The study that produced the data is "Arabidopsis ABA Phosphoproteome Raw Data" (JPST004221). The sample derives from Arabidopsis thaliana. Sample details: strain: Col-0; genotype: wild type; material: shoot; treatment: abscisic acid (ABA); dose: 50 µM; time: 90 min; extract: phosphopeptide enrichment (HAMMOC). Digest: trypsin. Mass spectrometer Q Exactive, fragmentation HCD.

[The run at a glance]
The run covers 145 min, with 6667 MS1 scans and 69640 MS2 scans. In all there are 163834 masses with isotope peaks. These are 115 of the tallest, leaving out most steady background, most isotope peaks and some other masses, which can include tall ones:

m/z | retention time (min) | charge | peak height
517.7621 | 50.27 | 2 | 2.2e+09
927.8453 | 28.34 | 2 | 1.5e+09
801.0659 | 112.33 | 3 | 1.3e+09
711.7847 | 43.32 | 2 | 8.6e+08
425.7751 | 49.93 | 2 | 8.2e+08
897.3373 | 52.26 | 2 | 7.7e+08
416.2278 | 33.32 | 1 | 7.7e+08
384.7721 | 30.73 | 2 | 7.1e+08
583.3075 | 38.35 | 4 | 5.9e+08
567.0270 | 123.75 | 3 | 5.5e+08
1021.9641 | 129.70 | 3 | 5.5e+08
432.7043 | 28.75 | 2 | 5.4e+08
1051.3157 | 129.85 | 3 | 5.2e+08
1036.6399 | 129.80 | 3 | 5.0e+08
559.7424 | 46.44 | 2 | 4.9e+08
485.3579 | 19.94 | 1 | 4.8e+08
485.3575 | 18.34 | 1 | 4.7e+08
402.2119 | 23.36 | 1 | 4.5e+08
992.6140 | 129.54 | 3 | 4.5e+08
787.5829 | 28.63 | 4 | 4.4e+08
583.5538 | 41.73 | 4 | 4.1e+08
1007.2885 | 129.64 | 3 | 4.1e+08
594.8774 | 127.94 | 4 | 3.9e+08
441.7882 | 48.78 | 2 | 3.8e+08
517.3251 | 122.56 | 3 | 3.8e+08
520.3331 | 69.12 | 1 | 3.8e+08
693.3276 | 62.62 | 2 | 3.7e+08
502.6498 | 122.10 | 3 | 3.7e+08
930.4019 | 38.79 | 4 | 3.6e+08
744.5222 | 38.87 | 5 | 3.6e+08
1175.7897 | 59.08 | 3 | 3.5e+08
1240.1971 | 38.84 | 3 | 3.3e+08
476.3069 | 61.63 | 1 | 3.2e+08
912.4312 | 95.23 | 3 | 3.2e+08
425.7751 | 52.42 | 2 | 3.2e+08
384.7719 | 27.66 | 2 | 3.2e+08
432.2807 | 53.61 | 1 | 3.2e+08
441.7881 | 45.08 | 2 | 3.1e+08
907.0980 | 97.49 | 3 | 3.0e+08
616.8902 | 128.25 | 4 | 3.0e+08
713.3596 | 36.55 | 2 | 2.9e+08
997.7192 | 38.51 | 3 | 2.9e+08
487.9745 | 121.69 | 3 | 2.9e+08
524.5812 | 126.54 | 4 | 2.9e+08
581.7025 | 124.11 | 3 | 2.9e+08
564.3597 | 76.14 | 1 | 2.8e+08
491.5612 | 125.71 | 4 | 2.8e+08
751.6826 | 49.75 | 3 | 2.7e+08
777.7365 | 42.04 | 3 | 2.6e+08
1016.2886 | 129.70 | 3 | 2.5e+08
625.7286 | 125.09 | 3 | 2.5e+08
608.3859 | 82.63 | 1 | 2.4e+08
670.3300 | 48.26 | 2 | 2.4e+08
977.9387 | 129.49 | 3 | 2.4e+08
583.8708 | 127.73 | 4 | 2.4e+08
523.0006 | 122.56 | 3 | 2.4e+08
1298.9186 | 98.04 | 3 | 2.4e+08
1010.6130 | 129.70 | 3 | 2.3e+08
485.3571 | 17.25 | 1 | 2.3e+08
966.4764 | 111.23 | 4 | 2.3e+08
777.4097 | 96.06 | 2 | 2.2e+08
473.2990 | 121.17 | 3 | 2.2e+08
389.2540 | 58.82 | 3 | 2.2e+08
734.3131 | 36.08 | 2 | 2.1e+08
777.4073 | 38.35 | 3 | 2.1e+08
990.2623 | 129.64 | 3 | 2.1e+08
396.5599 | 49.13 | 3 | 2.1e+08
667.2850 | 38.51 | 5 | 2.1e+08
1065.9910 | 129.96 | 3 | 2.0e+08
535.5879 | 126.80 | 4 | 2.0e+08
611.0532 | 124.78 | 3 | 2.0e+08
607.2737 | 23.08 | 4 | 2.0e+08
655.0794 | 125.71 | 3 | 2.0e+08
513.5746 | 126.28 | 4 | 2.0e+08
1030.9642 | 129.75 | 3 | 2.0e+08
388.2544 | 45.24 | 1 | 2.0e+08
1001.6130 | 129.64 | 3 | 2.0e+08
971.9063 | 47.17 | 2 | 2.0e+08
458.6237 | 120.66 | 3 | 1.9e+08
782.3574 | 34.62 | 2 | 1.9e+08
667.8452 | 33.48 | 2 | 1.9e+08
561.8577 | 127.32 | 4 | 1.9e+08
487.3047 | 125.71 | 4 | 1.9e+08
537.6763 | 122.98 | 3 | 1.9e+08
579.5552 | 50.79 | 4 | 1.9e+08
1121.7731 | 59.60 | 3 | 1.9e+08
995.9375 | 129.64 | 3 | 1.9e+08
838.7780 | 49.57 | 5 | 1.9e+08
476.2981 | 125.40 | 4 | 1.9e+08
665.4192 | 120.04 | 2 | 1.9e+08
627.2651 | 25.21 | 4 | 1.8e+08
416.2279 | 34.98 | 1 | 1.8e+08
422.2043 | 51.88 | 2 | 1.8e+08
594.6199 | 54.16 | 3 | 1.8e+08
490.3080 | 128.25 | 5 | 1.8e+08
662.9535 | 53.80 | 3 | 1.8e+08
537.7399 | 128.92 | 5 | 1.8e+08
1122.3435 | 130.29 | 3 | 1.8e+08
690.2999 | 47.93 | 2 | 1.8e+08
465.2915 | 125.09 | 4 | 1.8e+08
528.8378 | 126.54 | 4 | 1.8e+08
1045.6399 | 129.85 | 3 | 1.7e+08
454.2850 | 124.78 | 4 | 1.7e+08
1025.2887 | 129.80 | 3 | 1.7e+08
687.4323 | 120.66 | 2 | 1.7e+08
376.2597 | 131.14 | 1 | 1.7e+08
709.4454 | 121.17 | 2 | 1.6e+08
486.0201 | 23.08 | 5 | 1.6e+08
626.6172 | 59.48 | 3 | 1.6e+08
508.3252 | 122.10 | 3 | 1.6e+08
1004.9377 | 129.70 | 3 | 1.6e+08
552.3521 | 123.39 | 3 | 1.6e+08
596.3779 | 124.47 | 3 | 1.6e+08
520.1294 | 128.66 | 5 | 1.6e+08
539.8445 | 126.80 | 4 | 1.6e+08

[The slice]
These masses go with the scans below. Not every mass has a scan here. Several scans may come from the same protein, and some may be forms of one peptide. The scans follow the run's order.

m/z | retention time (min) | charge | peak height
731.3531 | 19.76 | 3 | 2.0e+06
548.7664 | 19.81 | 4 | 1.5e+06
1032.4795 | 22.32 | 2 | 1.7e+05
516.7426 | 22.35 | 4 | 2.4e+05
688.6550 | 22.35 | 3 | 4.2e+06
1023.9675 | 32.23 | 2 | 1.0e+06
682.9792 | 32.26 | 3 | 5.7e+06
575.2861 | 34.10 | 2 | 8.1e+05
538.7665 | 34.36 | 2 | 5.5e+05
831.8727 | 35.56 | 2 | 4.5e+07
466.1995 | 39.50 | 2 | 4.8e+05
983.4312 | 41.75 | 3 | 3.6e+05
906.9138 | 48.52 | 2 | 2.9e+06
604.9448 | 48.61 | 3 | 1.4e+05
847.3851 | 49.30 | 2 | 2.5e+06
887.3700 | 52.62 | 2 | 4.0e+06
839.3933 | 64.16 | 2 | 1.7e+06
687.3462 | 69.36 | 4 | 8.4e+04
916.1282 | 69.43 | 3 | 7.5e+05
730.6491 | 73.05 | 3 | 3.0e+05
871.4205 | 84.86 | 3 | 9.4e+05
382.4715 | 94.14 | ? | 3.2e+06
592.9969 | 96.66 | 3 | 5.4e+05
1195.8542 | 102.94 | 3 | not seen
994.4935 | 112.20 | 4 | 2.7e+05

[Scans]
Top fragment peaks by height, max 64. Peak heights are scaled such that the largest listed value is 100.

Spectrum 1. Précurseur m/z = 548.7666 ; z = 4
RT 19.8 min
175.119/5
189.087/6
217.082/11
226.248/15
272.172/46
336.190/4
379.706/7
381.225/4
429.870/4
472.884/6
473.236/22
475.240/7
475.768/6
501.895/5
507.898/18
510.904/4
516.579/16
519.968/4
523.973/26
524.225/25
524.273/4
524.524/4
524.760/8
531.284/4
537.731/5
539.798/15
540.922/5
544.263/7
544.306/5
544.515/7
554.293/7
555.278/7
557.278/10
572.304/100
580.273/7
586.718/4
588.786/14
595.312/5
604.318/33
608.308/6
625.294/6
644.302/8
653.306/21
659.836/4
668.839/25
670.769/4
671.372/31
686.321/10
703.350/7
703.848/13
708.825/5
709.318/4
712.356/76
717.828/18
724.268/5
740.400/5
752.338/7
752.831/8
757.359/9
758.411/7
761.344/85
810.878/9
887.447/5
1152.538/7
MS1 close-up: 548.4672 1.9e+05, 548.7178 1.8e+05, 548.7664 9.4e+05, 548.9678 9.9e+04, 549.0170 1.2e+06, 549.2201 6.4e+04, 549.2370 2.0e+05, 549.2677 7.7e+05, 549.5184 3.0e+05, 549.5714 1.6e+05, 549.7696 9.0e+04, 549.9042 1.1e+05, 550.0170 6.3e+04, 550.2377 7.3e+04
Call: KQSEVVSEEQNRPNKS[Phospho]PR 99%
Identified fragments: 572.304: b5, 761.344: y12++, 712.356: y12-H3PO4++, 272.172: y2, 604.318: y10-H3PO4++, 671.372: b6, 668.839: y11-H3PO4++, 473.236: b4, 653.306: y10++, 507.898: y12+++, 717.828: y11++, 539.798: y9-H3PO4++, 588.786: y9++, 217.082: int. SE, 810.878: y13++, 524.760: y8++, 644.302: y10-H2O++, 752.831: y12-NH3++, 544.263: parent-H2O++++, 554.293: b5-H2O, 544.515: parent-NH3++++, 752.338: y12-H2O++, 379.706: b7++, 758.411: b7, 580.273: y9-NH3++, 555.278: b5-NH3, 189.087: int. SE-CO, 475.768: y8-H3PO4++, 544.306: a5, 540.922: y13+++, 740.400: b7-H2O, 887.447: b8, 708.825: y11-H2O++, 175.119: y1, 709.318: y11-NH3++, 336.190: b6++, 524.524: parent-H3PO4++++ isotope, 524.273: parent-H3PO4++++

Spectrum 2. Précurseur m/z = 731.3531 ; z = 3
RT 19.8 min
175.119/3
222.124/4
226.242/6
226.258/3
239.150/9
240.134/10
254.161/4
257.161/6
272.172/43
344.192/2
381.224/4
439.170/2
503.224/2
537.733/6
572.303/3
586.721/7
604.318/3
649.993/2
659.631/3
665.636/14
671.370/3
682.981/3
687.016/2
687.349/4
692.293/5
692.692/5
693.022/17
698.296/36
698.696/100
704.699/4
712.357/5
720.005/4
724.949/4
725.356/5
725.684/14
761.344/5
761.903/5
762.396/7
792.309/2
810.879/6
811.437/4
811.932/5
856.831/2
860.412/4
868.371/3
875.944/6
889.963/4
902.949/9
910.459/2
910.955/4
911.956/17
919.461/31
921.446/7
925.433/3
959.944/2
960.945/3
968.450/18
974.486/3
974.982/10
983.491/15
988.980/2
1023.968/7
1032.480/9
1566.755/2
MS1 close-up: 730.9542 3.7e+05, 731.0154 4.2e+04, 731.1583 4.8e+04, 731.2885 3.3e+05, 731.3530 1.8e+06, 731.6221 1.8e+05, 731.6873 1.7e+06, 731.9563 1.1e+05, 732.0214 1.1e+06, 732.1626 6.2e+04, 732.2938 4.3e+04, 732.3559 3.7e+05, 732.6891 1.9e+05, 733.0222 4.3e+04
The same neutral mass as scan 1, in a different charge state and at about the same time. Recurring here: scan 1's b5, b6, y1, y2, y12++ and y13++.
Call: KQSEVVSEEQNRPNKS[Phospho]PR 99%
Identified fragments: 698.696: parent-H3PO4+++, 272.172: y2, 919.461: y16-H3PO4++, 968.450: y16++, 911.956: b16-H3PO4++, 983.491: y17-H3PO4++, 725.684: parent-NH3+++, 240.134: b2-NH3, 1032.480: y17++, 239.150: b2-H2O, 1023.968: y17-NH3++, 257.161: b2, 810.879: y13++, 875.944: y15-H3PO4++, 725.356: parent-H2O+++, 761.344: y12++, 712.357: y12-H3PO4++, 860.412: y14++, 254.161: y2-H2O, 572.303: b5, 671.370: b6, 175.119: y1, 604.318: y10-H3PO4++, 960.945: b16++, 439.170: y3, 959.944: y16-NH3++, 344.192: b3

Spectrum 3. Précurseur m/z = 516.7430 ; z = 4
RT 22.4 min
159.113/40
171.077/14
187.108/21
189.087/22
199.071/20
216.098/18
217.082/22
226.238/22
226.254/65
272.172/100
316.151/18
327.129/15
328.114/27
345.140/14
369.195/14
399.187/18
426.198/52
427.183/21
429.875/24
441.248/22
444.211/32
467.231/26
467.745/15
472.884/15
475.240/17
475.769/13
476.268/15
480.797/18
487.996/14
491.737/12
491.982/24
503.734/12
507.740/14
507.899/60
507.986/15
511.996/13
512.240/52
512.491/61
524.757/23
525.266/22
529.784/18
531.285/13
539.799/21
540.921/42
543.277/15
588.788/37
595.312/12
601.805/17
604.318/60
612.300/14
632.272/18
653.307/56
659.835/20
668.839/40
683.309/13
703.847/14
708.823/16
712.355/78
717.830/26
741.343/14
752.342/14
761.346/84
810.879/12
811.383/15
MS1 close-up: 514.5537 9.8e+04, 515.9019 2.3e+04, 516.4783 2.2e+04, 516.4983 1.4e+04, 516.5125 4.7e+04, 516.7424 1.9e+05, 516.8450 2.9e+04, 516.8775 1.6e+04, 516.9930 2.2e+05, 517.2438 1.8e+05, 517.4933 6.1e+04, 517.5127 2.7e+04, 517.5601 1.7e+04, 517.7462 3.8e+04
Relative to scan 1, this peptide measures about 128.09 Da lighter. Recurring here: scan 1's y8++, y9++, y10++, y11++, y12++, y12+++, y13++ and y13+++. Shifted by that mass: scan 1's b4 to 345.140 (b3 here), b5 to 444.211 (b4 here), b6 to 543.277 (b5 here).
Call: QSEVVSEEQNRPNKS[Phospho]PR 99%
Identified fragments: 272.172: y2, 761.346: y12++, 712.355: y12-H3PO4++, 512.491: parent-NH3++++, 507.899: y12+++, 604.318: y10-H3PO4++, 653.307: y10++, 512.240: parent-H2O++++, 426.198: b4-H2O, 540.921: y13+++, 159.113: int. VS-CO, 668.839: y11-H3PO4++, 588.788: y9++, 444.211: b4, 328.114: b3-NH3, 717.830: y11++, 524.757: y8++, 217.082: int. SE, 189.087: int. SE-CO, 525.266: b5-H2O, 427.183: b4-NH3, 187.108: int. VS, 539.799: y9-H3PO4++, 199.071: b2-NH3, 316.151: int. SEV, 216.098: b2, 708.823: y11-H2O++, 543.277: b5, 476.268: y8-H3PO4++ isotope, 811.383: y13++ isotope, 327.129: b3-H2O, 345.140: b3, 741.343: b7-H2O, 612.300: b6-H2O, 752.342: y12-H2O++, 475.769: y8-H3PO4++, 810.879: y13++

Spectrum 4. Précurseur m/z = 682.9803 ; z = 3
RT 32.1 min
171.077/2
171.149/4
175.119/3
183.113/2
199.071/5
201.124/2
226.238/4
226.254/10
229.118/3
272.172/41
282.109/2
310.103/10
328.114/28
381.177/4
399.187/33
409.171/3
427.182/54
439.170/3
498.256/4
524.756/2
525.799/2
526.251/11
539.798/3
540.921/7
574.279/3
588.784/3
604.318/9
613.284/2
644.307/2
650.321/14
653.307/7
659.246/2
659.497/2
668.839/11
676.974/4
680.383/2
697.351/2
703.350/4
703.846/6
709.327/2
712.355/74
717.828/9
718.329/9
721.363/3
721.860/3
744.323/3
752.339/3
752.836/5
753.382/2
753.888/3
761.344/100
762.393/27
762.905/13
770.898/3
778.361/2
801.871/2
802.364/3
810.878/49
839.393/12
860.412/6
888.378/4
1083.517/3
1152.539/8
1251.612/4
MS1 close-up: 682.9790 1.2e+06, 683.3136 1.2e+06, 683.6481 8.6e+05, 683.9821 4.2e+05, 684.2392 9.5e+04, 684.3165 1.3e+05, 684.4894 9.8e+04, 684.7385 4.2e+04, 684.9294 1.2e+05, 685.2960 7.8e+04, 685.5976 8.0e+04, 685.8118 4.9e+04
Against scan 3, this peptide measures about 17.02 Da lighter. The peaks in common include scan 3's y2, y8++, y9++, y10++, y11++, y12++ and y13++. Shifted by that mass: that scan's b2 to 199.071, b3 to 328.114, b4 to 427.182, b5 to 526.251.
Call: [Gln->pyro-Glu]-QSEVVSEEQNRPNKS[Phospho]PR 99%
Identified fragments: 761.344: y12++, 712.355: y12-H3PO4++, 427.182: b4, 810.878: y13++, 272.172: y2, 399.187: a4, 328.114: b3, 650.321: parent-H3PO4+++, 839.393: b15-H3PO4++, 526.251: b5, 668.839: y11-H3PO4++, 310.103: b3-H2O, 604.318: y10-H3PO4++, 718.329: y11++ isotope, 717.828: y11++, 653.307: y10++, 860.412: y14++, 752.836: y12-NH3++, 199.071: b2, 676.974: parent-H2O+++, 498.256: a5, 888.378: b15++, 229.118: int. EV, 588.784: y9++, 752.339: y12-H2O++, 175.119: y1, 409.171: b4-H2O, 802.364: y13-NH3++, 439.170: y3, 539.798: y9-H3PO4++, 801.871: y13-H2O++, 778.361: y6, 644.307: y10-H2O++, 524.756: y8++, 680.383: y6-H3PO4, 613.284: b6, 201.124: int. EV-CO, 171.077: a2

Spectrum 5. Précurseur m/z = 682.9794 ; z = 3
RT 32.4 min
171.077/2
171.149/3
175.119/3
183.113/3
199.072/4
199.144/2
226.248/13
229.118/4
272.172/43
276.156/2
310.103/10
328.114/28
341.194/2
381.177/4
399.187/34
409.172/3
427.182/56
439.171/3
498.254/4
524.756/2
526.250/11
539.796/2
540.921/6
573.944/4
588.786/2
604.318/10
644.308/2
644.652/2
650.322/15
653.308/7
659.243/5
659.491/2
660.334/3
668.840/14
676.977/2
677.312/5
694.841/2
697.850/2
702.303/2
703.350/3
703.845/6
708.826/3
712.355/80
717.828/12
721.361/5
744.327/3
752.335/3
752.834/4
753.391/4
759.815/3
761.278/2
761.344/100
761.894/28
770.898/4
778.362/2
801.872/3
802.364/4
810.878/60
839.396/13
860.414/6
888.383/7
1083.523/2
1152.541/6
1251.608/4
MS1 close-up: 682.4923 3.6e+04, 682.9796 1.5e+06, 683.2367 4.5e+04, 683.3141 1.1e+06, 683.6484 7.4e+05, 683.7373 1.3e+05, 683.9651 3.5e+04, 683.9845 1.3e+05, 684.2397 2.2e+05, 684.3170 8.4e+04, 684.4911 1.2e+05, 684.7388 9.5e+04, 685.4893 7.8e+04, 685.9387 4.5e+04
The same precursor as scan 4 and at about the same time. Recurring here: scan 4's y6, y8++, y9++, y10++, y11++, y12++, y13++ and y14++.
Call: [Gln->pyro-Glu]-QSEVVSEEQNRPNKS[Phospho]PR 99%
Identified fragments: 761.344: y12++, 712.355: y12-H3PO4++, 810.878: y13++, 427.182: b4, 272.172: y2, 399.187: a4, 328.114: b3, 761.894: y13-H3PO4++, 650.322: parent-H3PO4+++, 668.840: y11-H3PO4++, 839.396: b15-H3PO4++, 717.828: y11++, 526.250: b5, 310.103: b3-H2O, 604.318: y10-H3PO4++, 653.308: y10++, 888.383: b15++, 860.414: y14++, 199.072: b2, 802.364: y13-NH3++, 752.834: y12-NH3++, 573.944: y14+++, 498.254: a5, 229.118: int. EV, 801.872: y13-H2O++, 752.335: y12-H2O++, 171.149: int. VV-CO, 409.172: b4-H2O, 439.171: y3, 708.826: y11-H2O++, 175.119: y1, 588.786: y9++, 524.756: y8++, 539.796: y9-H3PO4++, 778.362: y6, 644.308: y10-H2O++, 199.144: int. VV, 676.977: parent-H2O+++, 171.077: a2, 341.194: y3-H3PO4

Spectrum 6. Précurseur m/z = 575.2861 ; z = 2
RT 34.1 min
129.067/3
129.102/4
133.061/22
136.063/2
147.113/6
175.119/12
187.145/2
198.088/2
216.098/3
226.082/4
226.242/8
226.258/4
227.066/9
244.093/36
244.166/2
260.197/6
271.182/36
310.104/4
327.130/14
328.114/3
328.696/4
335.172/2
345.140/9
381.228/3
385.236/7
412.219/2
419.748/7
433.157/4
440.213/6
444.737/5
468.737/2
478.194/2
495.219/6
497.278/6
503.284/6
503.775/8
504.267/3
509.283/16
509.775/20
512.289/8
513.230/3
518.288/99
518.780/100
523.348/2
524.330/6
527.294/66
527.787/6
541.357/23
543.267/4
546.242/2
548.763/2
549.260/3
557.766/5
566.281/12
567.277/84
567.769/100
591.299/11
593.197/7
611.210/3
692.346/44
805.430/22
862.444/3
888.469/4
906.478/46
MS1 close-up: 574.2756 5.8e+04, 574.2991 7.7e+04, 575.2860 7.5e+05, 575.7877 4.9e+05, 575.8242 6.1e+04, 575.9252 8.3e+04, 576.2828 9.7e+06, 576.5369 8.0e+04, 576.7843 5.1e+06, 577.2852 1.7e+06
Call: DQTITSDEIK 99%
Identified fragments: 906.478: y8, 692.346: y6, 244.093: b2, 805.430: y7, 327.130: b3-H2O, 566.281: parent-H2O++, 591.299: y5, 345.140: b3, 227.066: b2-NH3, 260.197: y2, 440.213: b4-H2O, 147.113: y1, 444.737: y8-H2O++, 226.082: b2-H2O, 888.469: y8-H2O, 129.102: y1-H2O, 433.157: int. TSDE, 216.098: a2, 328.114: b3-NH3, 504.267: y4

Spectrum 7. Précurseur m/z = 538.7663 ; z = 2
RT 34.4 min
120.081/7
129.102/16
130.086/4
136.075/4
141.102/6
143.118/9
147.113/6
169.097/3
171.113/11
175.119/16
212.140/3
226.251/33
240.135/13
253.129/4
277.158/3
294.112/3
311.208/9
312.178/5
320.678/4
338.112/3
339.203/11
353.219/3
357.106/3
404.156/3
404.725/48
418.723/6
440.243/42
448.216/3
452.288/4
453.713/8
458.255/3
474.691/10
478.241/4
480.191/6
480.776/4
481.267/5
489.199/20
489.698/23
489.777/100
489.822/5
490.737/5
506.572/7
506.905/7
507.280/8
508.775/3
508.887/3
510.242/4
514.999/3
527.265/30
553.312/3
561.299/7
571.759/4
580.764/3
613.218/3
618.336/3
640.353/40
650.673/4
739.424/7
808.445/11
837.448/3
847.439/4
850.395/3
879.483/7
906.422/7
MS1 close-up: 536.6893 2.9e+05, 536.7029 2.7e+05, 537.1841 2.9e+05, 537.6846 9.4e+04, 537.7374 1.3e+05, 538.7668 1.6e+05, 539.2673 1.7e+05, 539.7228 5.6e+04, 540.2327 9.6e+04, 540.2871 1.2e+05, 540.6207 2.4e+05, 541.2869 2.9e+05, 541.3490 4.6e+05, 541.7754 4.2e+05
Call: VAS[Phospho]VLSQHR 99%
Identified fragments: 489.777: parent-H3PO4++, 404.725: y7-H3PO4++, 640.353: y5, 527.265: y4, 175.119: y1, 240.135: b3-H3PO4, 339.203: b4-H3PO4, 171.113: b2, 808.445: y7-H3PO4, 143.118: a2, 453.713: y7++, 739.424: y6, 879.483: y8-H3PO4, 906.422: y7, 312.178: y2, 452.288: b5-H3PO4, 510.242: y4-NH3, 320.678: y5++, 338.112: b3

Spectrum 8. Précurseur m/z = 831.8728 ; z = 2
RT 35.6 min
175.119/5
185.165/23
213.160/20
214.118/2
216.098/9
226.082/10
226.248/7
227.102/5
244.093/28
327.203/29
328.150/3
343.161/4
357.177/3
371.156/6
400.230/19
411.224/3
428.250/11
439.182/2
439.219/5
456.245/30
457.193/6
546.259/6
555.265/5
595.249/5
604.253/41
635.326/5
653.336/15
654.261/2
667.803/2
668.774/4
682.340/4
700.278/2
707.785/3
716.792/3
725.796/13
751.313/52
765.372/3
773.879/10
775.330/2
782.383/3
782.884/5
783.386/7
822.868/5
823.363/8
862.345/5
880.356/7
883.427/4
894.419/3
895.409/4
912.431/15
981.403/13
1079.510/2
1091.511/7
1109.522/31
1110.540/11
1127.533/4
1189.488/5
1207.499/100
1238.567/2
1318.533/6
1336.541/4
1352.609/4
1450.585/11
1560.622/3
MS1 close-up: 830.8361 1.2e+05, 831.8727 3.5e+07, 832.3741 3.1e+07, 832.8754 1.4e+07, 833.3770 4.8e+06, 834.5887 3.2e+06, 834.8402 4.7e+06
Call: LVNEPETEPSS[Phospho]PQR 85%; alternatively LVNEPETEPS[Phospho]SPQR 15%
Identified fragments for the leading candidate: 1207.499: y10, 751.313: y6, 604.253: y10++, 1109.522: y10-H3PO4, 456.245: b4, 327.203: b3, 244.093: int. NE, 185.165: a2, 213.160: b2, 400.230: y3, 653.336: y6-H3PO4, 912.431: b8, 725.796: y12++, 981.403: y8, 1450.585: y12, 428.250: a4, 226.082: int. NE-H2O, 216.098: int. NE-CO, 823.363: parent-NH3++, 783.386: b7, 880.356: y7, 1318.533: y11-H2O, 457.193: int. EPET, 555.265: y10-H3PO4++, 439.219: b4-NH3, 1189.488: y10-H2O, 595.249: y10-H2O++, 175.119: y1, 862.345: y7-H2O, 782.884: parent-H3PO4++, 227.102: int. EP, 822.868: parent-H2O++, 1336.541: y11, 343.161: int. VNE, 1352.609: y12-H3PO4, 682.340: b6, 668.774: y11++, 883.427: y8-H3PO4, 895.409: b8-NH3, 765.372: b7-H2O, 716.792: y12-H2O++, 894.419: b8-H2O, 328.150: int. PET, 782.383: y7-H3PO4, 214.118: int. VN, 1238.567: y11-H3PO4, 775.330: y13++, 654.261: y5

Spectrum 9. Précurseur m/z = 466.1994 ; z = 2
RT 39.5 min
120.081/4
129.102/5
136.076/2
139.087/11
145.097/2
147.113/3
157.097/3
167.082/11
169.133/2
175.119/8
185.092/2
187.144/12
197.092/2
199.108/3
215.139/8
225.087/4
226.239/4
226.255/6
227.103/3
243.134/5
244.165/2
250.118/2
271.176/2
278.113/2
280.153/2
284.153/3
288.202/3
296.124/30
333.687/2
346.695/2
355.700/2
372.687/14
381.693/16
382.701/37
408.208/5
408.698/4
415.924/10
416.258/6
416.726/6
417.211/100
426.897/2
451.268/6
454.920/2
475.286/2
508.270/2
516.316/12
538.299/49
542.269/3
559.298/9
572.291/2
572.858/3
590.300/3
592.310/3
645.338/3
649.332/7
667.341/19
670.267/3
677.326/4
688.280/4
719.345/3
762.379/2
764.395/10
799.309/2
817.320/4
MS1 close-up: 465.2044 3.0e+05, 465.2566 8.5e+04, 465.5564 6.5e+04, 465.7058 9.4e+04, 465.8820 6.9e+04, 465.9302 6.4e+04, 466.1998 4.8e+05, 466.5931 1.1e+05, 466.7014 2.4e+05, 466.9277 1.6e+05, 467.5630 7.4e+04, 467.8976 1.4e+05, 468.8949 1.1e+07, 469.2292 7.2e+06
Call: S[Phospho]PESYLR 99%
Identified fragments: 417.211: parent-H3PO4++, 538.299: y4, 382.701: y6++, 296.124: b3-H3PO4, 667.341: y5, 167.082: b2-H3PO4, 764.395: y6, 175.119: y1, 649.332: y5-H2O, 451.268: y3, 288.202: y2, 227.103: int. PE, 199.108: int. PE-CO, 136.076: immonium Y, 271.176: y2-NH3

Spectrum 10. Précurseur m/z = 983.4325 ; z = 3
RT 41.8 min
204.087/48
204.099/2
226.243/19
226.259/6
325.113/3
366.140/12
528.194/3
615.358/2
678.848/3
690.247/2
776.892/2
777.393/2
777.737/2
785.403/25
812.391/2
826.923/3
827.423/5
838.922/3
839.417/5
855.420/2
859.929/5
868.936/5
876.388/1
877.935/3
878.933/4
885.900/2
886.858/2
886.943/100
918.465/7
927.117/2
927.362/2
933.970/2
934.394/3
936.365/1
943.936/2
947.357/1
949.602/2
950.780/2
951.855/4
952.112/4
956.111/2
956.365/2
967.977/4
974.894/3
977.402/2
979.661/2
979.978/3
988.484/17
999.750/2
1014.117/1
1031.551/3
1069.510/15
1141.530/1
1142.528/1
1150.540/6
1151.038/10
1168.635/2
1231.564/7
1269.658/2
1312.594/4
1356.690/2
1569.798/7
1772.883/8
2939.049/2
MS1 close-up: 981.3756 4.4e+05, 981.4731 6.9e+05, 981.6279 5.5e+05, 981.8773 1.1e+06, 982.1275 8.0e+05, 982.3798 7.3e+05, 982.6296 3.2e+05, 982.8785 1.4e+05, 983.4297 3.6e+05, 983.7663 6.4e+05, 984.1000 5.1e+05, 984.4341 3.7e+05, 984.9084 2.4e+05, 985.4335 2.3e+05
Call: N[Glycan:HexNAc2Hex6]VSTHISTDNVNIR 90%
Identified fragments: 886.943: Y1++, 204.087: ox HexNAc, 785.403: Y0++, 988.484: Y2++, 366.140: ox HexHexNAc, 1772.883: Y1, 1569.798: Y0, 1231.564: Y5++, 918.465: y8, 528.194: ox Hex2HexNAc, 1031.551: y9, 678.848: y12++, 1356.690: y12, 615.358: y5, 1269.658: y11

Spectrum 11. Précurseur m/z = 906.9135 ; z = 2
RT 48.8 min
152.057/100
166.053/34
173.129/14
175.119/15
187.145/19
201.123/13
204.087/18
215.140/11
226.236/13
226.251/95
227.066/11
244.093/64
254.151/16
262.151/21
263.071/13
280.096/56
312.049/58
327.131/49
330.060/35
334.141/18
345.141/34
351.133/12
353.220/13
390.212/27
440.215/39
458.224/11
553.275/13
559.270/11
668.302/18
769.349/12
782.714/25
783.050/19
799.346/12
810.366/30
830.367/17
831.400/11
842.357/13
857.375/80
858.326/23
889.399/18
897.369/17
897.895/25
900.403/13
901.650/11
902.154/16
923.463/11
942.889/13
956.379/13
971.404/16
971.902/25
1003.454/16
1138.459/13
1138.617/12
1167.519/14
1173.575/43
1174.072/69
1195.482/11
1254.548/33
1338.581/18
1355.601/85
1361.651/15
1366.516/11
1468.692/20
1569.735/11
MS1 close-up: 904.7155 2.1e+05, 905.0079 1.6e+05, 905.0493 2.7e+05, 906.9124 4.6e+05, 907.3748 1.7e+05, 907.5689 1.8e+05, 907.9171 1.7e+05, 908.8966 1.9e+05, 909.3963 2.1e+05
Compared with scan 6, this peptide measures about 663.25 Da heavier. Shared peaks include scan 6's b2 and b3. Moved by the same mass: that scan's y1 to 810.366 (y7 here), y4 to 1167.519 (y10 here), y5 to 1254.548 (y11 here), y6 to 1355.601 (y12 here), y7 to 1468.692 (y13 here).
Call: DQTITSDEIKETTANM[Oxidation] 99%
Identified fragments: 1355.601: y12, 244.093: b2, 280.096: y2, 327.131: b3-H2O, 440.215: b4-H2O, 166.053: y1, 345.141: b3, 1254.548: y11, 810.366: y7, 897.895: parent-H2O++, 1468.692: y13, 1338.581: y12-NH3, 1003.454: b9, 1361.651: b12, 1167.519: y10, 263.071: y2-NH3, 351.133: y3, 559.270: b5, 1569.735: y14, 227.066: b2-NH3, 458.224: b4

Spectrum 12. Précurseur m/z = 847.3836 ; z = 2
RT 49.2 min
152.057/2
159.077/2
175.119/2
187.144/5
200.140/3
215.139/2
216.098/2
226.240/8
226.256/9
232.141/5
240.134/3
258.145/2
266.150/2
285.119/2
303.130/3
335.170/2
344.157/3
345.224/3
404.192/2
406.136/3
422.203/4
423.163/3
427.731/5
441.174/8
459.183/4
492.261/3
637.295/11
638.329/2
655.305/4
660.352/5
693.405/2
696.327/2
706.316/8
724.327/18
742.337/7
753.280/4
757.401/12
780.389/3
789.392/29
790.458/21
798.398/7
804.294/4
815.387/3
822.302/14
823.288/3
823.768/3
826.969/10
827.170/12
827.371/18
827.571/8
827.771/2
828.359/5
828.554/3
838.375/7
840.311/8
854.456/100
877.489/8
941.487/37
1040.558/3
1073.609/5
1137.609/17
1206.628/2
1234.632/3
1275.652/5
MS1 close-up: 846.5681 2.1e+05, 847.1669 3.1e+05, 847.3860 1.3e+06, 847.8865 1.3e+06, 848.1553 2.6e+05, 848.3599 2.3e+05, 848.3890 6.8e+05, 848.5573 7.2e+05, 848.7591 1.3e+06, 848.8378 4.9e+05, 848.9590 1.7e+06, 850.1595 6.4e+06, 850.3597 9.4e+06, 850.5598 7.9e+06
Call: TGGSSS[Phospho]PVSPPPAM[Oxidation]IGR 85%; alternatively TGGSS[Phospho]SPVSPPPAM[Oxidation]IGR 15%
Identified fragments for the leading candidate: 854.456: y8, 941.487: y9, 790.458: y8-CH4SO, 1137.609: y11, 822.302: b9-H2O, 757.401: y7, 877.489: y9-CH4SO, 840.311: b9, 742.337: b9-H3PO4, 798.398: parent-H3PO4++, 838.375: parent-H2O++, 427.731: y8++, 232.141: y2, 1073.609: y11-CH4SO, 660.352: y6, 459.183: b6-H3PO4, 655.305: b8-H3PO4, 753.280: b8, 815.387: parent-CH4SO++, 303.130: b4, 345.224: y3, 492.261: y4, 1040.558: y10, 159.077: b2, 266.150: int. PPA, 285.119: b4-H2O, 216.098: b3, 696.327: y13++, 175.119: y1, 693.405: y7-CH4SO, 1206.628: y12-H3PO4

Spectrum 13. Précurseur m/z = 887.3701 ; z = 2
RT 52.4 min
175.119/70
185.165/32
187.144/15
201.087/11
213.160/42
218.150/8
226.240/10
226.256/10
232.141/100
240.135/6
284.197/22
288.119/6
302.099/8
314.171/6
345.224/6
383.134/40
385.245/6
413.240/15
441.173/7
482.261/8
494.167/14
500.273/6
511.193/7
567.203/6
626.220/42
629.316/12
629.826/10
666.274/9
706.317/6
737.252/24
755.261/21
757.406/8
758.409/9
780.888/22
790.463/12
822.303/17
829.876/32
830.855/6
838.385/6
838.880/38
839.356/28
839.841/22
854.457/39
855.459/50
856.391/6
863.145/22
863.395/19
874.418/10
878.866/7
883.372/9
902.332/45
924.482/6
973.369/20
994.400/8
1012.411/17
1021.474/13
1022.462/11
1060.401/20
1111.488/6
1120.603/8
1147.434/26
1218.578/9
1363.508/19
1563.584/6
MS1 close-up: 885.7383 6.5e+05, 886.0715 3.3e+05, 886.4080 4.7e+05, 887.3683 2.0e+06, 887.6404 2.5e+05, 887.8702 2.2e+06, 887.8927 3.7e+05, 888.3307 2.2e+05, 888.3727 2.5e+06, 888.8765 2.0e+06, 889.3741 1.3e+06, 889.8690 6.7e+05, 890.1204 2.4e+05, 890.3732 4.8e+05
Call: TGGSS[Phospho]S[Phospho]PVSPPPAM[Oxidation]IGR 25%; alternatively TGGSSS[Phospho]PVS[Phospho]PPPAM[Oxidation]IGR 15%; alternatively TGGSS[Phospho]SPVS[Phospho]PPPAM[Oxidation]IGR 15%; alternatively TGGS[Phospho]SS[Phospho]PVSPPPAM[Oxidation]IGR 10%
Identified fragments for the leading candidate: 232.141: y2, 175.119: y1, 854.457: y8, 822.303: b9-H3PO4, 790.463: y8-CH4SO, 757.406: y7, 345.224: y3, 838.385: parent-H3PO4++

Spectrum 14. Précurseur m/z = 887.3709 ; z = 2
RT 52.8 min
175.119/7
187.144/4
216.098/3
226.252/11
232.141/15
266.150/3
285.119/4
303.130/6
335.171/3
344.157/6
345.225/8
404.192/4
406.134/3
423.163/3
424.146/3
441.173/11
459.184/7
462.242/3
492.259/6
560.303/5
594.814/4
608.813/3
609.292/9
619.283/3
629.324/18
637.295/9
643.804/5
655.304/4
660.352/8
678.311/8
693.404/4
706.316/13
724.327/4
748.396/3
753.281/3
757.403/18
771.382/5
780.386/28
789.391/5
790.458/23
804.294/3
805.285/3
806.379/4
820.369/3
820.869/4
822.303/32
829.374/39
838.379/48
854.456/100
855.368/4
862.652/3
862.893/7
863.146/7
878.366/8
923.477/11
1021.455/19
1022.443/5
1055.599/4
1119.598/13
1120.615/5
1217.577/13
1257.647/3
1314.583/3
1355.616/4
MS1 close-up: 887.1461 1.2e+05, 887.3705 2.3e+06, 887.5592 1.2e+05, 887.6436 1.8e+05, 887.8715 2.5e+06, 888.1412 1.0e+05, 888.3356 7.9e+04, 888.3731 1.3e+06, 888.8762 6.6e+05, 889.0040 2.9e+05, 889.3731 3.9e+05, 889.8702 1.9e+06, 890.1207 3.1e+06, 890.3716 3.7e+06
Compared with scan 12, the neutral mass is about 79.97 Da heavier. Recurring here: that scan's b8, y1, y2, y3, y4, y6, y7 and y8. Moved by the same mass: scan 12's y9 to 1021.455, y11 to 1217.577.
Call: TGGSSS[Phospho]PVS[Phospho]PPPAM[Oxidation]IGR 90%; alternatively TGGSS[Phospho]SPVS[Phospho]PPPAM[Oxidation]IGR 5%
Identified fragments for the leading candidate: 854.456: y8, 838.379: parent-H3PO4++, 822.303: b9-H3PO4, 790.458: y8-CH4SO, 1021.455: y9, 757.403: y7, 232.141: y2, 1119.598: y11-H3PO4, 1217.577: y11, 923.477: y9-H3PO4, 609.292: y11++, 345.225: y3, 878.366: parent-H2O++, 660.352: y6, 459.184: b6-H3PO4, 175.119: y1, 303.130: b4, 492.259: y4, 560.303: y11-H3PO4++, 643.804: y12-H3PO4++, 855.368: parent-CH4SO++, 693.404: y7-CH4SO, 285.119: b4-H2O, 655.304: b8-H3PO4, 753.281: b8, 462.242: y9-H3PO4++, 216.098: b3, 266.150: int. PPA

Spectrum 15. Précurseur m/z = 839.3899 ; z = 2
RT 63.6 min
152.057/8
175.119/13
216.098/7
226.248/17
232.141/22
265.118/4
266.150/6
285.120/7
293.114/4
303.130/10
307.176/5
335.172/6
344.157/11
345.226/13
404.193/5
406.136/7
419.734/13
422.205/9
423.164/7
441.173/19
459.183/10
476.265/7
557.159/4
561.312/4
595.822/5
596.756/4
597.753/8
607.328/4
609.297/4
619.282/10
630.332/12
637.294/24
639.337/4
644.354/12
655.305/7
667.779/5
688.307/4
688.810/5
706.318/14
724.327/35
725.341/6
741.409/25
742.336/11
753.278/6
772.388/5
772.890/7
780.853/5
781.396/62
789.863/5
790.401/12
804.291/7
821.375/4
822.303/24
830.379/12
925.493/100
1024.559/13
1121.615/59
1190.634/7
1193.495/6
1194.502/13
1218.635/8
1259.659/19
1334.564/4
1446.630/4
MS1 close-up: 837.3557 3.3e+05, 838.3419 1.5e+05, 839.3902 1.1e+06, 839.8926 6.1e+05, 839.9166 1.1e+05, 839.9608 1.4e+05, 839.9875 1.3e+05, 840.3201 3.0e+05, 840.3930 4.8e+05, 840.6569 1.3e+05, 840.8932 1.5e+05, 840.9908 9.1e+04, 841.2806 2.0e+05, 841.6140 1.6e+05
Against scan 12, the neutral mass is about 15.99 Da lighter. Shared peaks include scan 12's b3, b4, b8, y1, y2 and y3. Shifted by that mass, divided by the ion's charge: scan 12's y4 to 476.265, y6 to 644.354, y7 to 741.409, y8++ to 419.734, y9 to 925.493.
Call: TGGSSS[Phospho]PVSPPPAMIGR 98%
Identified fragments: 925.493: y9, 1121.615: y11, 741.409: y7, 822.303: b9-H2O, 232.141: y2, 175.119: y1, 345.226: y3, 1024.559: y10, 419.734: y8++, 830.379: parent-H2O++, 790.401: parent-H3PO4++, 644.354: y6, 742.336: b9-H3PO4, 303.130: b4, 459.183: b6-H3PO4, 655.305: b8-H3PO4, 476.265: y4, 285.120: b4-H2O, 216.098: b3, 1190.634: y12-H3PO4, 753.278: b8, 266.150: int. PPA, 595.822: y12-H3PO4++, 639.337: y13-H3PO4++, 1446.630: b15, 561.312: y11++, 557.159: b6, 607.328: int. PPPAMI

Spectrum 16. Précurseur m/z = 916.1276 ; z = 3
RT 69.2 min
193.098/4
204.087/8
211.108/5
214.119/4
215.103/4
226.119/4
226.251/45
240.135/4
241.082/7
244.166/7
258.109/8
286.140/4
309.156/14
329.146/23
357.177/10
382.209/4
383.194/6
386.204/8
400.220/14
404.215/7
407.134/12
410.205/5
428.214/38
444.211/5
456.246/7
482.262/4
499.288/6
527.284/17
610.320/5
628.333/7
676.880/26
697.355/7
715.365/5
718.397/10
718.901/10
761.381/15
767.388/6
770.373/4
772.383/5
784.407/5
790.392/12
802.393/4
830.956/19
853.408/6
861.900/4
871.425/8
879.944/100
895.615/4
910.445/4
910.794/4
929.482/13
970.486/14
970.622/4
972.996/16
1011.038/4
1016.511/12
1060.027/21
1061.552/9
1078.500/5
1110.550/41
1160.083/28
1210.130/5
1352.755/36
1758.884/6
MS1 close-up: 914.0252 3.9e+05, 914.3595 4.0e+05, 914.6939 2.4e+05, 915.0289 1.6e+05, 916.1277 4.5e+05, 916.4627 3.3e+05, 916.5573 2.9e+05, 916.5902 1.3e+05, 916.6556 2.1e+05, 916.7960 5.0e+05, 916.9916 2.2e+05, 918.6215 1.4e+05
Call: AAADVVTSSSVPQT[Phospho]PPAVVKPSQSQSK 90%
Identified fragments: 879.944: y16++, 1110.550: y21++, 428.214: b5, 1352.755: y13, 1160.083: y22++, 676.880: y13++, 329.146: b4, 1060.027: y20++, 830.956: y16-H3PO4++, 527.284: b6, 972.996: y18++, 761.381: y7, 970.486: b11-H2O, 400.220: a5, 929.482: y17++, 1016.511: y19++, 407.134: int. PQT[Phospho], 357.177: int. AADV, 718.901: y14-H3PO4++ isotope, 718.397: y14-H3PO4++, 1061.552: y21-H3PO4++, 258.109: int. AAD, 697.355: b8-H2O, 628.333: b7, 1758.884: y16, 767.388: y14++, 499.288: a6, 610.320: b7-H2O, 715.365: b8, 410.205: b5-H2O, 286.140: int. ADV, 910.445: parent-NH3+++, 215.103: int. DV, 802.393: b9, 214.119: b3, 226.119: int. PQ, 1011.038: y20-H3PO4++

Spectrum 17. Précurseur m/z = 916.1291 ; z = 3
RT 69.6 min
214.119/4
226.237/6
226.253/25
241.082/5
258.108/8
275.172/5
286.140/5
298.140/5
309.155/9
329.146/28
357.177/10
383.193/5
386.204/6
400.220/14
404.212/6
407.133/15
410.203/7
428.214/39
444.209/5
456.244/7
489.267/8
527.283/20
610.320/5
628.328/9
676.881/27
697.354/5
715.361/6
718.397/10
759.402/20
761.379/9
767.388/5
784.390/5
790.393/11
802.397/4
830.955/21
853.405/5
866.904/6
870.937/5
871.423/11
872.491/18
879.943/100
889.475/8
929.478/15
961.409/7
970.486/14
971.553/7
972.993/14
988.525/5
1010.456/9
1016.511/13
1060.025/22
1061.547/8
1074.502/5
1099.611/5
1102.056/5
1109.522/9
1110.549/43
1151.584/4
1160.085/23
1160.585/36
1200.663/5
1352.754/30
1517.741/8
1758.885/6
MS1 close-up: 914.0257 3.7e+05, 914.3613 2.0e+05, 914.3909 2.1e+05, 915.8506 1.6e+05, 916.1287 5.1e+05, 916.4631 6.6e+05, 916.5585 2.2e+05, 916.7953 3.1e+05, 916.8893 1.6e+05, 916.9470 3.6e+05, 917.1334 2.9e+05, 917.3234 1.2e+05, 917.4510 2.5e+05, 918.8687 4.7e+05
Same precursor as scan 16 and at about the same time. Recurring here: that scan's y16, y16++, y17++, y18++, y19++, y20++, y21++ and y22++.
Call: AAADVVTSSSVPQT[Phospho]PPAVVKPSQSQSK 99%
Identified fragments: 879.943: y16++, 1110.549: y21++, 428.214: b5, 1160.585: y22++ isotope, 1352.754: y13, 329.146: b4, 676.881: y13++, 1160.085: y22++, 1060.025: y20++, 830.955: y16-H3PO4++, 527.283: b6, 929.478: y17++, 407.133: int. PQT[Phospho], 970.486: b11-H2O, 972.993: y18++, 400.220: a5, 1016.511: y19++, 871.423: b10-H2O, 357.177: int. AADV, 718.397: y14-H3PO4++, 628.328: b7, 761.379: y7, 889.475: y8, 258.108: int. AAD, 410.203: b5-H2O, 715.361: b8, 1758.885: y16, 697.354: b8-H2O, 870.937: y16-H2O++, 610.320: b7-H2O, 286.140: int. ADV, 767.388: y14++, 784.390: b9-H2O, 214.119: b3, 802.397: b9

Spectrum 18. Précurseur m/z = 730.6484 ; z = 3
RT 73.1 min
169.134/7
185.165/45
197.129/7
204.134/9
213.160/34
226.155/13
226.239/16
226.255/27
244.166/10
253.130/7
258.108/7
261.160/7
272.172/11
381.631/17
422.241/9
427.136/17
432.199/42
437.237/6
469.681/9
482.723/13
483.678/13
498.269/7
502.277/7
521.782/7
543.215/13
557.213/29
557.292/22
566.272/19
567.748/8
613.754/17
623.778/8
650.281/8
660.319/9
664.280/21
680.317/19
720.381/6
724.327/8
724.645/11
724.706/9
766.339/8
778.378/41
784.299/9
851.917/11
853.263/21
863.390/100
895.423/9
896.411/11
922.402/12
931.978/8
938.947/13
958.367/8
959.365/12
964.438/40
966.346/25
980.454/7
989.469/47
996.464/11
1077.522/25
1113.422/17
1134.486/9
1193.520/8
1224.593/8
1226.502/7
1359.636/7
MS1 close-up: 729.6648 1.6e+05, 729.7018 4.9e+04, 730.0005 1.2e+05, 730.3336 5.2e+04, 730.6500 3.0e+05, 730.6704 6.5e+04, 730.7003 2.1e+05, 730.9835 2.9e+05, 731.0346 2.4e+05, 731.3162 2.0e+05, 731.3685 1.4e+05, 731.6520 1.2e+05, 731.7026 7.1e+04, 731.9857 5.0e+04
Call: KEC[Trioxidation]HC[Carbamidomethyl]M[Oxidation]LFLTPDNDFAGK 35%
Identified fragments: 863.390: y8, 432.199: y8++, 964.438: y9, 557.213: b8++, 966.346: b7, 1077.522: y10, 853.263: b6, 664.280: b10++, 613.754: b9++, 427.136: b6++, 1113.422: b8, 482.723: y9++, 483.678: b7++, 724.645: parent-H2O+++, 422.241: y4, 204.134: y2, 1224.593: y11, 766.339: y7, 1226.502: b9, 261.160: int. LF

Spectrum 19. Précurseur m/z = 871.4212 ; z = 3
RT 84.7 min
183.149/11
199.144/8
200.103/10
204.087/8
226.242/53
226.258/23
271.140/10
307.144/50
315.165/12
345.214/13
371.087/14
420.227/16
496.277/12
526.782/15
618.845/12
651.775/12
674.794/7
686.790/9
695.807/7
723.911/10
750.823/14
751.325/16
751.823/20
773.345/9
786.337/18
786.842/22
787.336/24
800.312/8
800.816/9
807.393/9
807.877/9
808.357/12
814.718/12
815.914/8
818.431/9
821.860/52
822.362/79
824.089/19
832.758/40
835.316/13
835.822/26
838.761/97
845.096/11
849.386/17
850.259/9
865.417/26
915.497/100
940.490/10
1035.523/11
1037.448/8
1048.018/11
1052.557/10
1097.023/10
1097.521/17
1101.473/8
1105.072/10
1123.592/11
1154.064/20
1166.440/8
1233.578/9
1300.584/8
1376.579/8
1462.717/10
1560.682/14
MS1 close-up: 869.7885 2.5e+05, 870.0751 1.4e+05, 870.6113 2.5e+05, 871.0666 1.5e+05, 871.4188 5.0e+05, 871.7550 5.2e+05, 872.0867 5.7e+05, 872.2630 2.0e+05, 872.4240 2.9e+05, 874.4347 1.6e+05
Call: LGGTTSHTDES[Phospho]PILAHPGELVIC[Carbamidomethyl]K 35%; alternatively LGGTTS[Phospho]HTDESPILAHPGELVIC[Carbamidomethyl]K 20%; alternatively LGGT[Phospho]TSHTDESPILAHPGELVIC[Carbamidomethyl]K 15%; alternatively LGGTT[Phospho]SHTDESPILAHPGELVIC[Carbamidomethyl]K 10%
Identified fragments for the leading candidate: 915.497: y8, 838.761: parent-H3PO4+++, 307.144: y2, 865.417: parent-H2O+++, 849.386: b16++, 1097.521: b21++ isotope, 420.227: y3, 526.782: y9++, 1560.682: b15, 618.845: y11++, 814.718: y22+++, 496.277: int. PGELV, 1123.592: y10, 1048.018: b21-H3PO4++, 1035.523: y9-NH3, 723.911: y13++, 1462.717: b15-H3PO4, 1052.557: y9, 1097.023: b21++, 1233.578: b23++, 1376.579: b13, 1166.440: b11

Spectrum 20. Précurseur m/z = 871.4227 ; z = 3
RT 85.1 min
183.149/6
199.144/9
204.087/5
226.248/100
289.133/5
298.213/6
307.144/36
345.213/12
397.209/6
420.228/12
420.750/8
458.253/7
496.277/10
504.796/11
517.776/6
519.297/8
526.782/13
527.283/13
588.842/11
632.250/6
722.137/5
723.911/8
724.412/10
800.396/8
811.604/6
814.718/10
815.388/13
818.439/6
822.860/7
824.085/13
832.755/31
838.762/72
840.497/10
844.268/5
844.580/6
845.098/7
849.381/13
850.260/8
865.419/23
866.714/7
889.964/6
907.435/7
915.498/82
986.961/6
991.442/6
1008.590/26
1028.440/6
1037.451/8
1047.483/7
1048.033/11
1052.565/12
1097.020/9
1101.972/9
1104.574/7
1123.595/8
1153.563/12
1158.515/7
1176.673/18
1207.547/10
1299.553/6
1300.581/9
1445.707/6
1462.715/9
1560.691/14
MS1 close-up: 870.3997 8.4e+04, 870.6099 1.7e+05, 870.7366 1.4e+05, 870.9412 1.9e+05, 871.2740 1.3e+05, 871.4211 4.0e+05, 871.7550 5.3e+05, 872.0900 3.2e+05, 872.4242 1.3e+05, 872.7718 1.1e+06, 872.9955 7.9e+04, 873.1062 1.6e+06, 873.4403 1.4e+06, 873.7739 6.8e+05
Call: LGGTTSHTDES[Phospho]PILAHPGELVIC[Carbamidomethyl]K 50%; alternatively LGGTTS[Phospho]HTDESPILAHPGELVIC[Carbamidomethyl]K 15%; alternatively LGGTT[Phospho]SHTDESPILAHPGELVIC[Carbamidomethyl]K 10%; alternatively LGGT[Phospho]TSHTDESPILAHPGELVIC[Carbamidomethyl]K 10%
Identified fragments for the leading candidate: 915.498: y8, 838.762: parent-H3PO4+++, 307.144: y2, 865.419: parent-H2O+++, 1560.691: b15, 527.283: y9++ isotope, 526.782: y9++, 849.381: b16++, 420.228: y3, 1052.565: y9, 1153.563: b22++, 1048.033: b21-H3PO4++, 814.718: y22+++, 724.412: y13++ isotope, 496.277: int. PGELV, 1097.020: b21++, 1462.715: b15-H3PO4, 1123.595: y10, 723.911: y13++, 800.396: b16-H3PO4++, 519.297: y4, 458.253: y8++, 1104.574: b22-H3PO4++, 1047.483: b20++, 818.439: y7, 517.776: y9-H2O++, 632.250: b12++, 397.209: int. PGEL, 298.213: int. ILA, 289.133: y2-H2O

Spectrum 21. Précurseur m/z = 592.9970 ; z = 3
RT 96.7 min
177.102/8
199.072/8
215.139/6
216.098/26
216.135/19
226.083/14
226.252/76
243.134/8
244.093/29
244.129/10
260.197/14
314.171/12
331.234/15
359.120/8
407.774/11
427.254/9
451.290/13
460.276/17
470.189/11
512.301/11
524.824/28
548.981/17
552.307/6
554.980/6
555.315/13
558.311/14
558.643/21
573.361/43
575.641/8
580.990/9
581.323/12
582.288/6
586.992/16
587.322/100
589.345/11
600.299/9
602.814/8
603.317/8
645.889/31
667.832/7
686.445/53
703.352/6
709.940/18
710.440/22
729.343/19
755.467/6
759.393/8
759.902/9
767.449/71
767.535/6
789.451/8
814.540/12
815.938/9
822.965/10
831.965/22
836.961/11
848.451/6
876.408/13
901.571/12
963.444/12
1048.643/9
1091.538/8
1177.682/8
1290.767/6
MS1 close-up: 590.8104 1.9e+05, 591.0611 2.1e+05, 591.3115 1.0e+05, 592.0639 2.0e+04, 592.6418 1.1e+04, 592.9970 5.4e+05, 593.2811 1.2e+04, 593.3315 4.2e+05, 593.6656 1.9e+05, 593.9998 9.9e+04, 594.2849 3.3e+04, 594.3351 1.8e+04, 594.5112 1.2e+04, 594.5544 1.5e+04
Call: NEDKLEFSKILEAIK 99%
Identified fragments: 587.322: parent-NH3+++, 767.449: y13++, 686.445: y6, 573.361: y5, 645.889: y11++, 244.093: b2, 524.824: y9++, 216.098: a2, 710.440: y12++ isotope, 831.965: y14++, 729.343: b6, 216.135: int. SK, 709.940: y12++, 460.276: y4, 586.992: parent-H2O+++, 331.234: y3, 260.197: y2, 226.083: b2-H2O, 555.315: y14+++ isotope, 451.290: y8++, 876.408: b7, 963.444: b8, 814.540: y7, 901.571: y8, 314.171: int. LEA, 407.774: y7++, 470.189: b4-NH3, 589.345: y10++, 244.129: int. DK, 822.965: y14-H2O++, 815.938: b14++, 759.902: b13++ isotope, 600.299: b5, 1048.643: y9, 427.254: int. ILEA, 359.120: b3, 603.317: b10++ isotope, 759.393: b13++, 1091.538: b9, 1177.682: y10, 243.134: int. LE, 602.814: b10++, 215.139: int. LE-CO, 554.980: y14+++, 1290.767: y11, 582.288: b5-H2O

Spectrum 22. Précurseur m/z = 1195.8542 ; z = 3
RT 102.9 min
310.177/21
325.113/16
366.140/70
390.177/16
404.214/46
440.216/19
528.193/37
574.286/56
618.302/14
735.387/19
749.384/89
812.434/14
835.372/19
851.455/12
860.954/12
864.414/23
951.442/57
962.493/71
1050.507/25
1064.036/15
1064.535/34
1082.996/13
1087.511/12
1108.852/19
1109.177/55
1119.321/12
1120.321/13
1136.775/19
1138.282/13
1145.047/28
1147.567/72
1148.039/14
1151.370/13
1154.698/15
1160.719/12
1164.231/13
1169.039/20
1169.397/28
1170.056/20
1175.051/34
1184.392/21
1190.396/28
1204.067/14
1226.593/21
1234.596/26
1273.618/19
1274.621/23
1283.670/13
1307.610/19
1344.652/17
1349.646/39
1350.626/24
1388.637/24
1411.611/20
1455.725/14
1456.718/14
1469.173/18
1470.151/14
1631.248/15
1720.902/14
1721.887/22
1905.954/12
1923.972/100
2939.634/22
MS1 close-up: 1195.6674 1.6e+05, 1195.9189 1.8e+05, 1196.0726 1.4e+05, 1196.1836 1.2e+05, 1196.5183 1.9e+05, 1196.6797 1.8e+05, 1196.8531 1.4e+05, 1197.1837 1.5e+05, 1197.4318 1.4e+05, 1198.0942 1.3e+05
Call: unknown

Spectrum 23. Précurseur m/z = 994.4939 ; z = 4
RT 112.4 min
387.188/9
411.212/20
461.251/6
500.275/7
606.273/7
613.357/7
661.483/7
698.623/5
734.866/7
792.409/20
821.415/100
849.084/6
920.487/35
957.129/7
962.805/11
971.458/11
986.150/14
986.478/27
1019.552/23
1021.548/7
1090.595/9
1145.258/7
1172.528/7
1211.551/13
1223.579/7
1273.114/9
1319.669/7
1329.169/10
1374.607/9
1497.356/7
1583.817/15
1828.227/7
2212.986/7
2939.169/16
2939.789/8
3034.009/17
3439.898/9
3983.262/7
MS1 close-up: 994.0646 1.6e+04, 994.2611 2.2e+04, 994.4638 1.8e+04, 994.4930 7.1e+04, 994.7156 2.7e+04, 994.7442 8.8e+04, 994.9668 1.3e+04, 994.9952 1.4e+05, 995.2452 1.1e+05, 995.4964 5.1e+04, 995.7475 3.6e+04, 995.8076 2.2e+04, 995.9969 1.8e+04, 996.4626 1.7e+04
Call: unidentified

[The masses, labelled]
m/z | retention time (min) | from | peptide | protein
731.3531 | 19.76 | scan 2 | KQSEVVSEEQNRPNKS[Phospho]PR | At5g59460 (Q9LTI4)
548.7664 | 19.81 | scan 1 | KQSEVVSEEQNRPNKS[Phospho]PR | At5g59460 (Q9LTI4)
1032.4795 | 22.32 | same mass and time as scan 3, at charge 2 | QSEVVSEEQNRPNKS[Phospho]PR | At5g59460 (Q9LTI4)
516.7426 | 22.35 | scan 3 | QSEVVSEEQNRPNKS[Phospho]PR | At5g59460 (Q9LTI4)
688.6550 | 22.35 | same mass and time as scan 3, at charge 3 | QSEVVSEEQNRPNKS[Phospho]PR | At5g59460 (Q9LTI4)
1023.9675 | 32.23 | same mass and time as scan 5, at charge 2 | [Gln->pyro-Glu]-QSEVVSEEQNRPNKS[Phospho]PR | At5g59460 (Q9LTI4)
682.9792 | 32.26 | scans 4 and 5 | [Gln->pyro-Glu]-QSEVVSEEQNRPNKS[Phospho]PR | At5g59460 (Q9LTI4)
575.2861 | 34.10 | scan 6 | DQTITSDEIK | FTRC
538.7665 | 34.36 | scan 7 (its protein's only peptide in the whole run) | VAS[Phospho]VLSQHR | F22I13.140 (rests on one peptide)
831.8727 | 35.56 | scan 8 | LVNEPETEPSS[Phospho]PQR (site uncertain) | BRM
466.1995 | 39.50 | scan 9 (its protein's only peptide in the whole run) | S[Phospho]PESYLR | MYB3R3 (rests on one peptide)
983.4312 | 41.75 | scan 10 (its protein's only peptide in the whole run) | N[Glycan:HexNAc2Hex6]VSTHISTDNVNIR | At5g58090 (rests on one peptide)
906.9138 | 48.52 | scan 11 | DQTITSDEIKETTANM[Oxidation] | FTRC
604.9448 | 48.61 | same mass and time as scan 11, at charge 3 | DQTITSDEIKETTANM[Oxidation] | FTRC
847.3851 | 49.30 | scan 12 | TGGSSS[Phospho]PVSPPPAM[Oxidation]IGR (site uncertain) | BRM
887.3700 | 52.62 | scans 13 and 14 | TGGSSS[Phospho]PVS[Phospho]PPPAM[Oxidation]IGR (site uncertain) | BRM
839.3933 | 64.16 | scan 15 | TGGSSS[Phospho]PVSPPPAMIGR | BRM
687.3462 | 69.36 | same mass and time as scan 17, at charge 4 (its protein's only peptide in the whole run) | AAADVVTSSSVPQT[Phospho]PPAVVKPSQSQSK | hypothetical protein (A0A7G2DRL6) (rests on one peptide)
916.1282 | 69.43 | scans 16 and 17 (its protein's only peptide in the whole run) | AAADVVTSSSVPQT[Phospho]PPAVVKPSQSQSK | hypothetical protein (A0A7G2DRL6) (rests on one peptide)
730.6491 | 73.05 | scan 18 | KEC[Trioxidation]HC[Carbamidomethyl]M[Oxidation]LFLTPDNDFAGK (only a guess) | FTRC, if the peptide is right
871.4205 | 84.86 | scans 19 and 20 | LGGTTSHTDES[Phospho]PILAHPGELVIC[Carbamidomethyl]K (site uncertain) | BRM
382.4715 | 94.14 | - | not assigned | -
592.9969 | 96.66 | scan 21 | NEDKLEFSKILEAIK | RPL7AA (or a close relative)
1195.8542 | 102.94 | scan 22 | not assigned | -
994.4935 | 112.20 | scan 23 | not assigned | -

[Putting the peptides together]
- Scans 1, 2, 3, 4 and 5: 2 peptides of At5g59460 (At5g59460, Q9LTI4). These scans cover residues 119-136 of its 172 residues.
- Scans 6 and 11: 2 peptides of Ferredoxin-thioredoxin reductase catalytic chain, chloroplastic (FTRC, Q9SJ89). These scans cover residues 131-146 of its 146 residues. Scan 18 may belong here too.
- Scans 8, 12, 14, 15, 19 and 20: 3 peptides of ATP-dependent helicase BRM (BRM, Q6EVK6). These scans cover residues 2046-2059, 2079-2102 and 2117-2133 of its 2193 residues. Scan 13 may belong here too.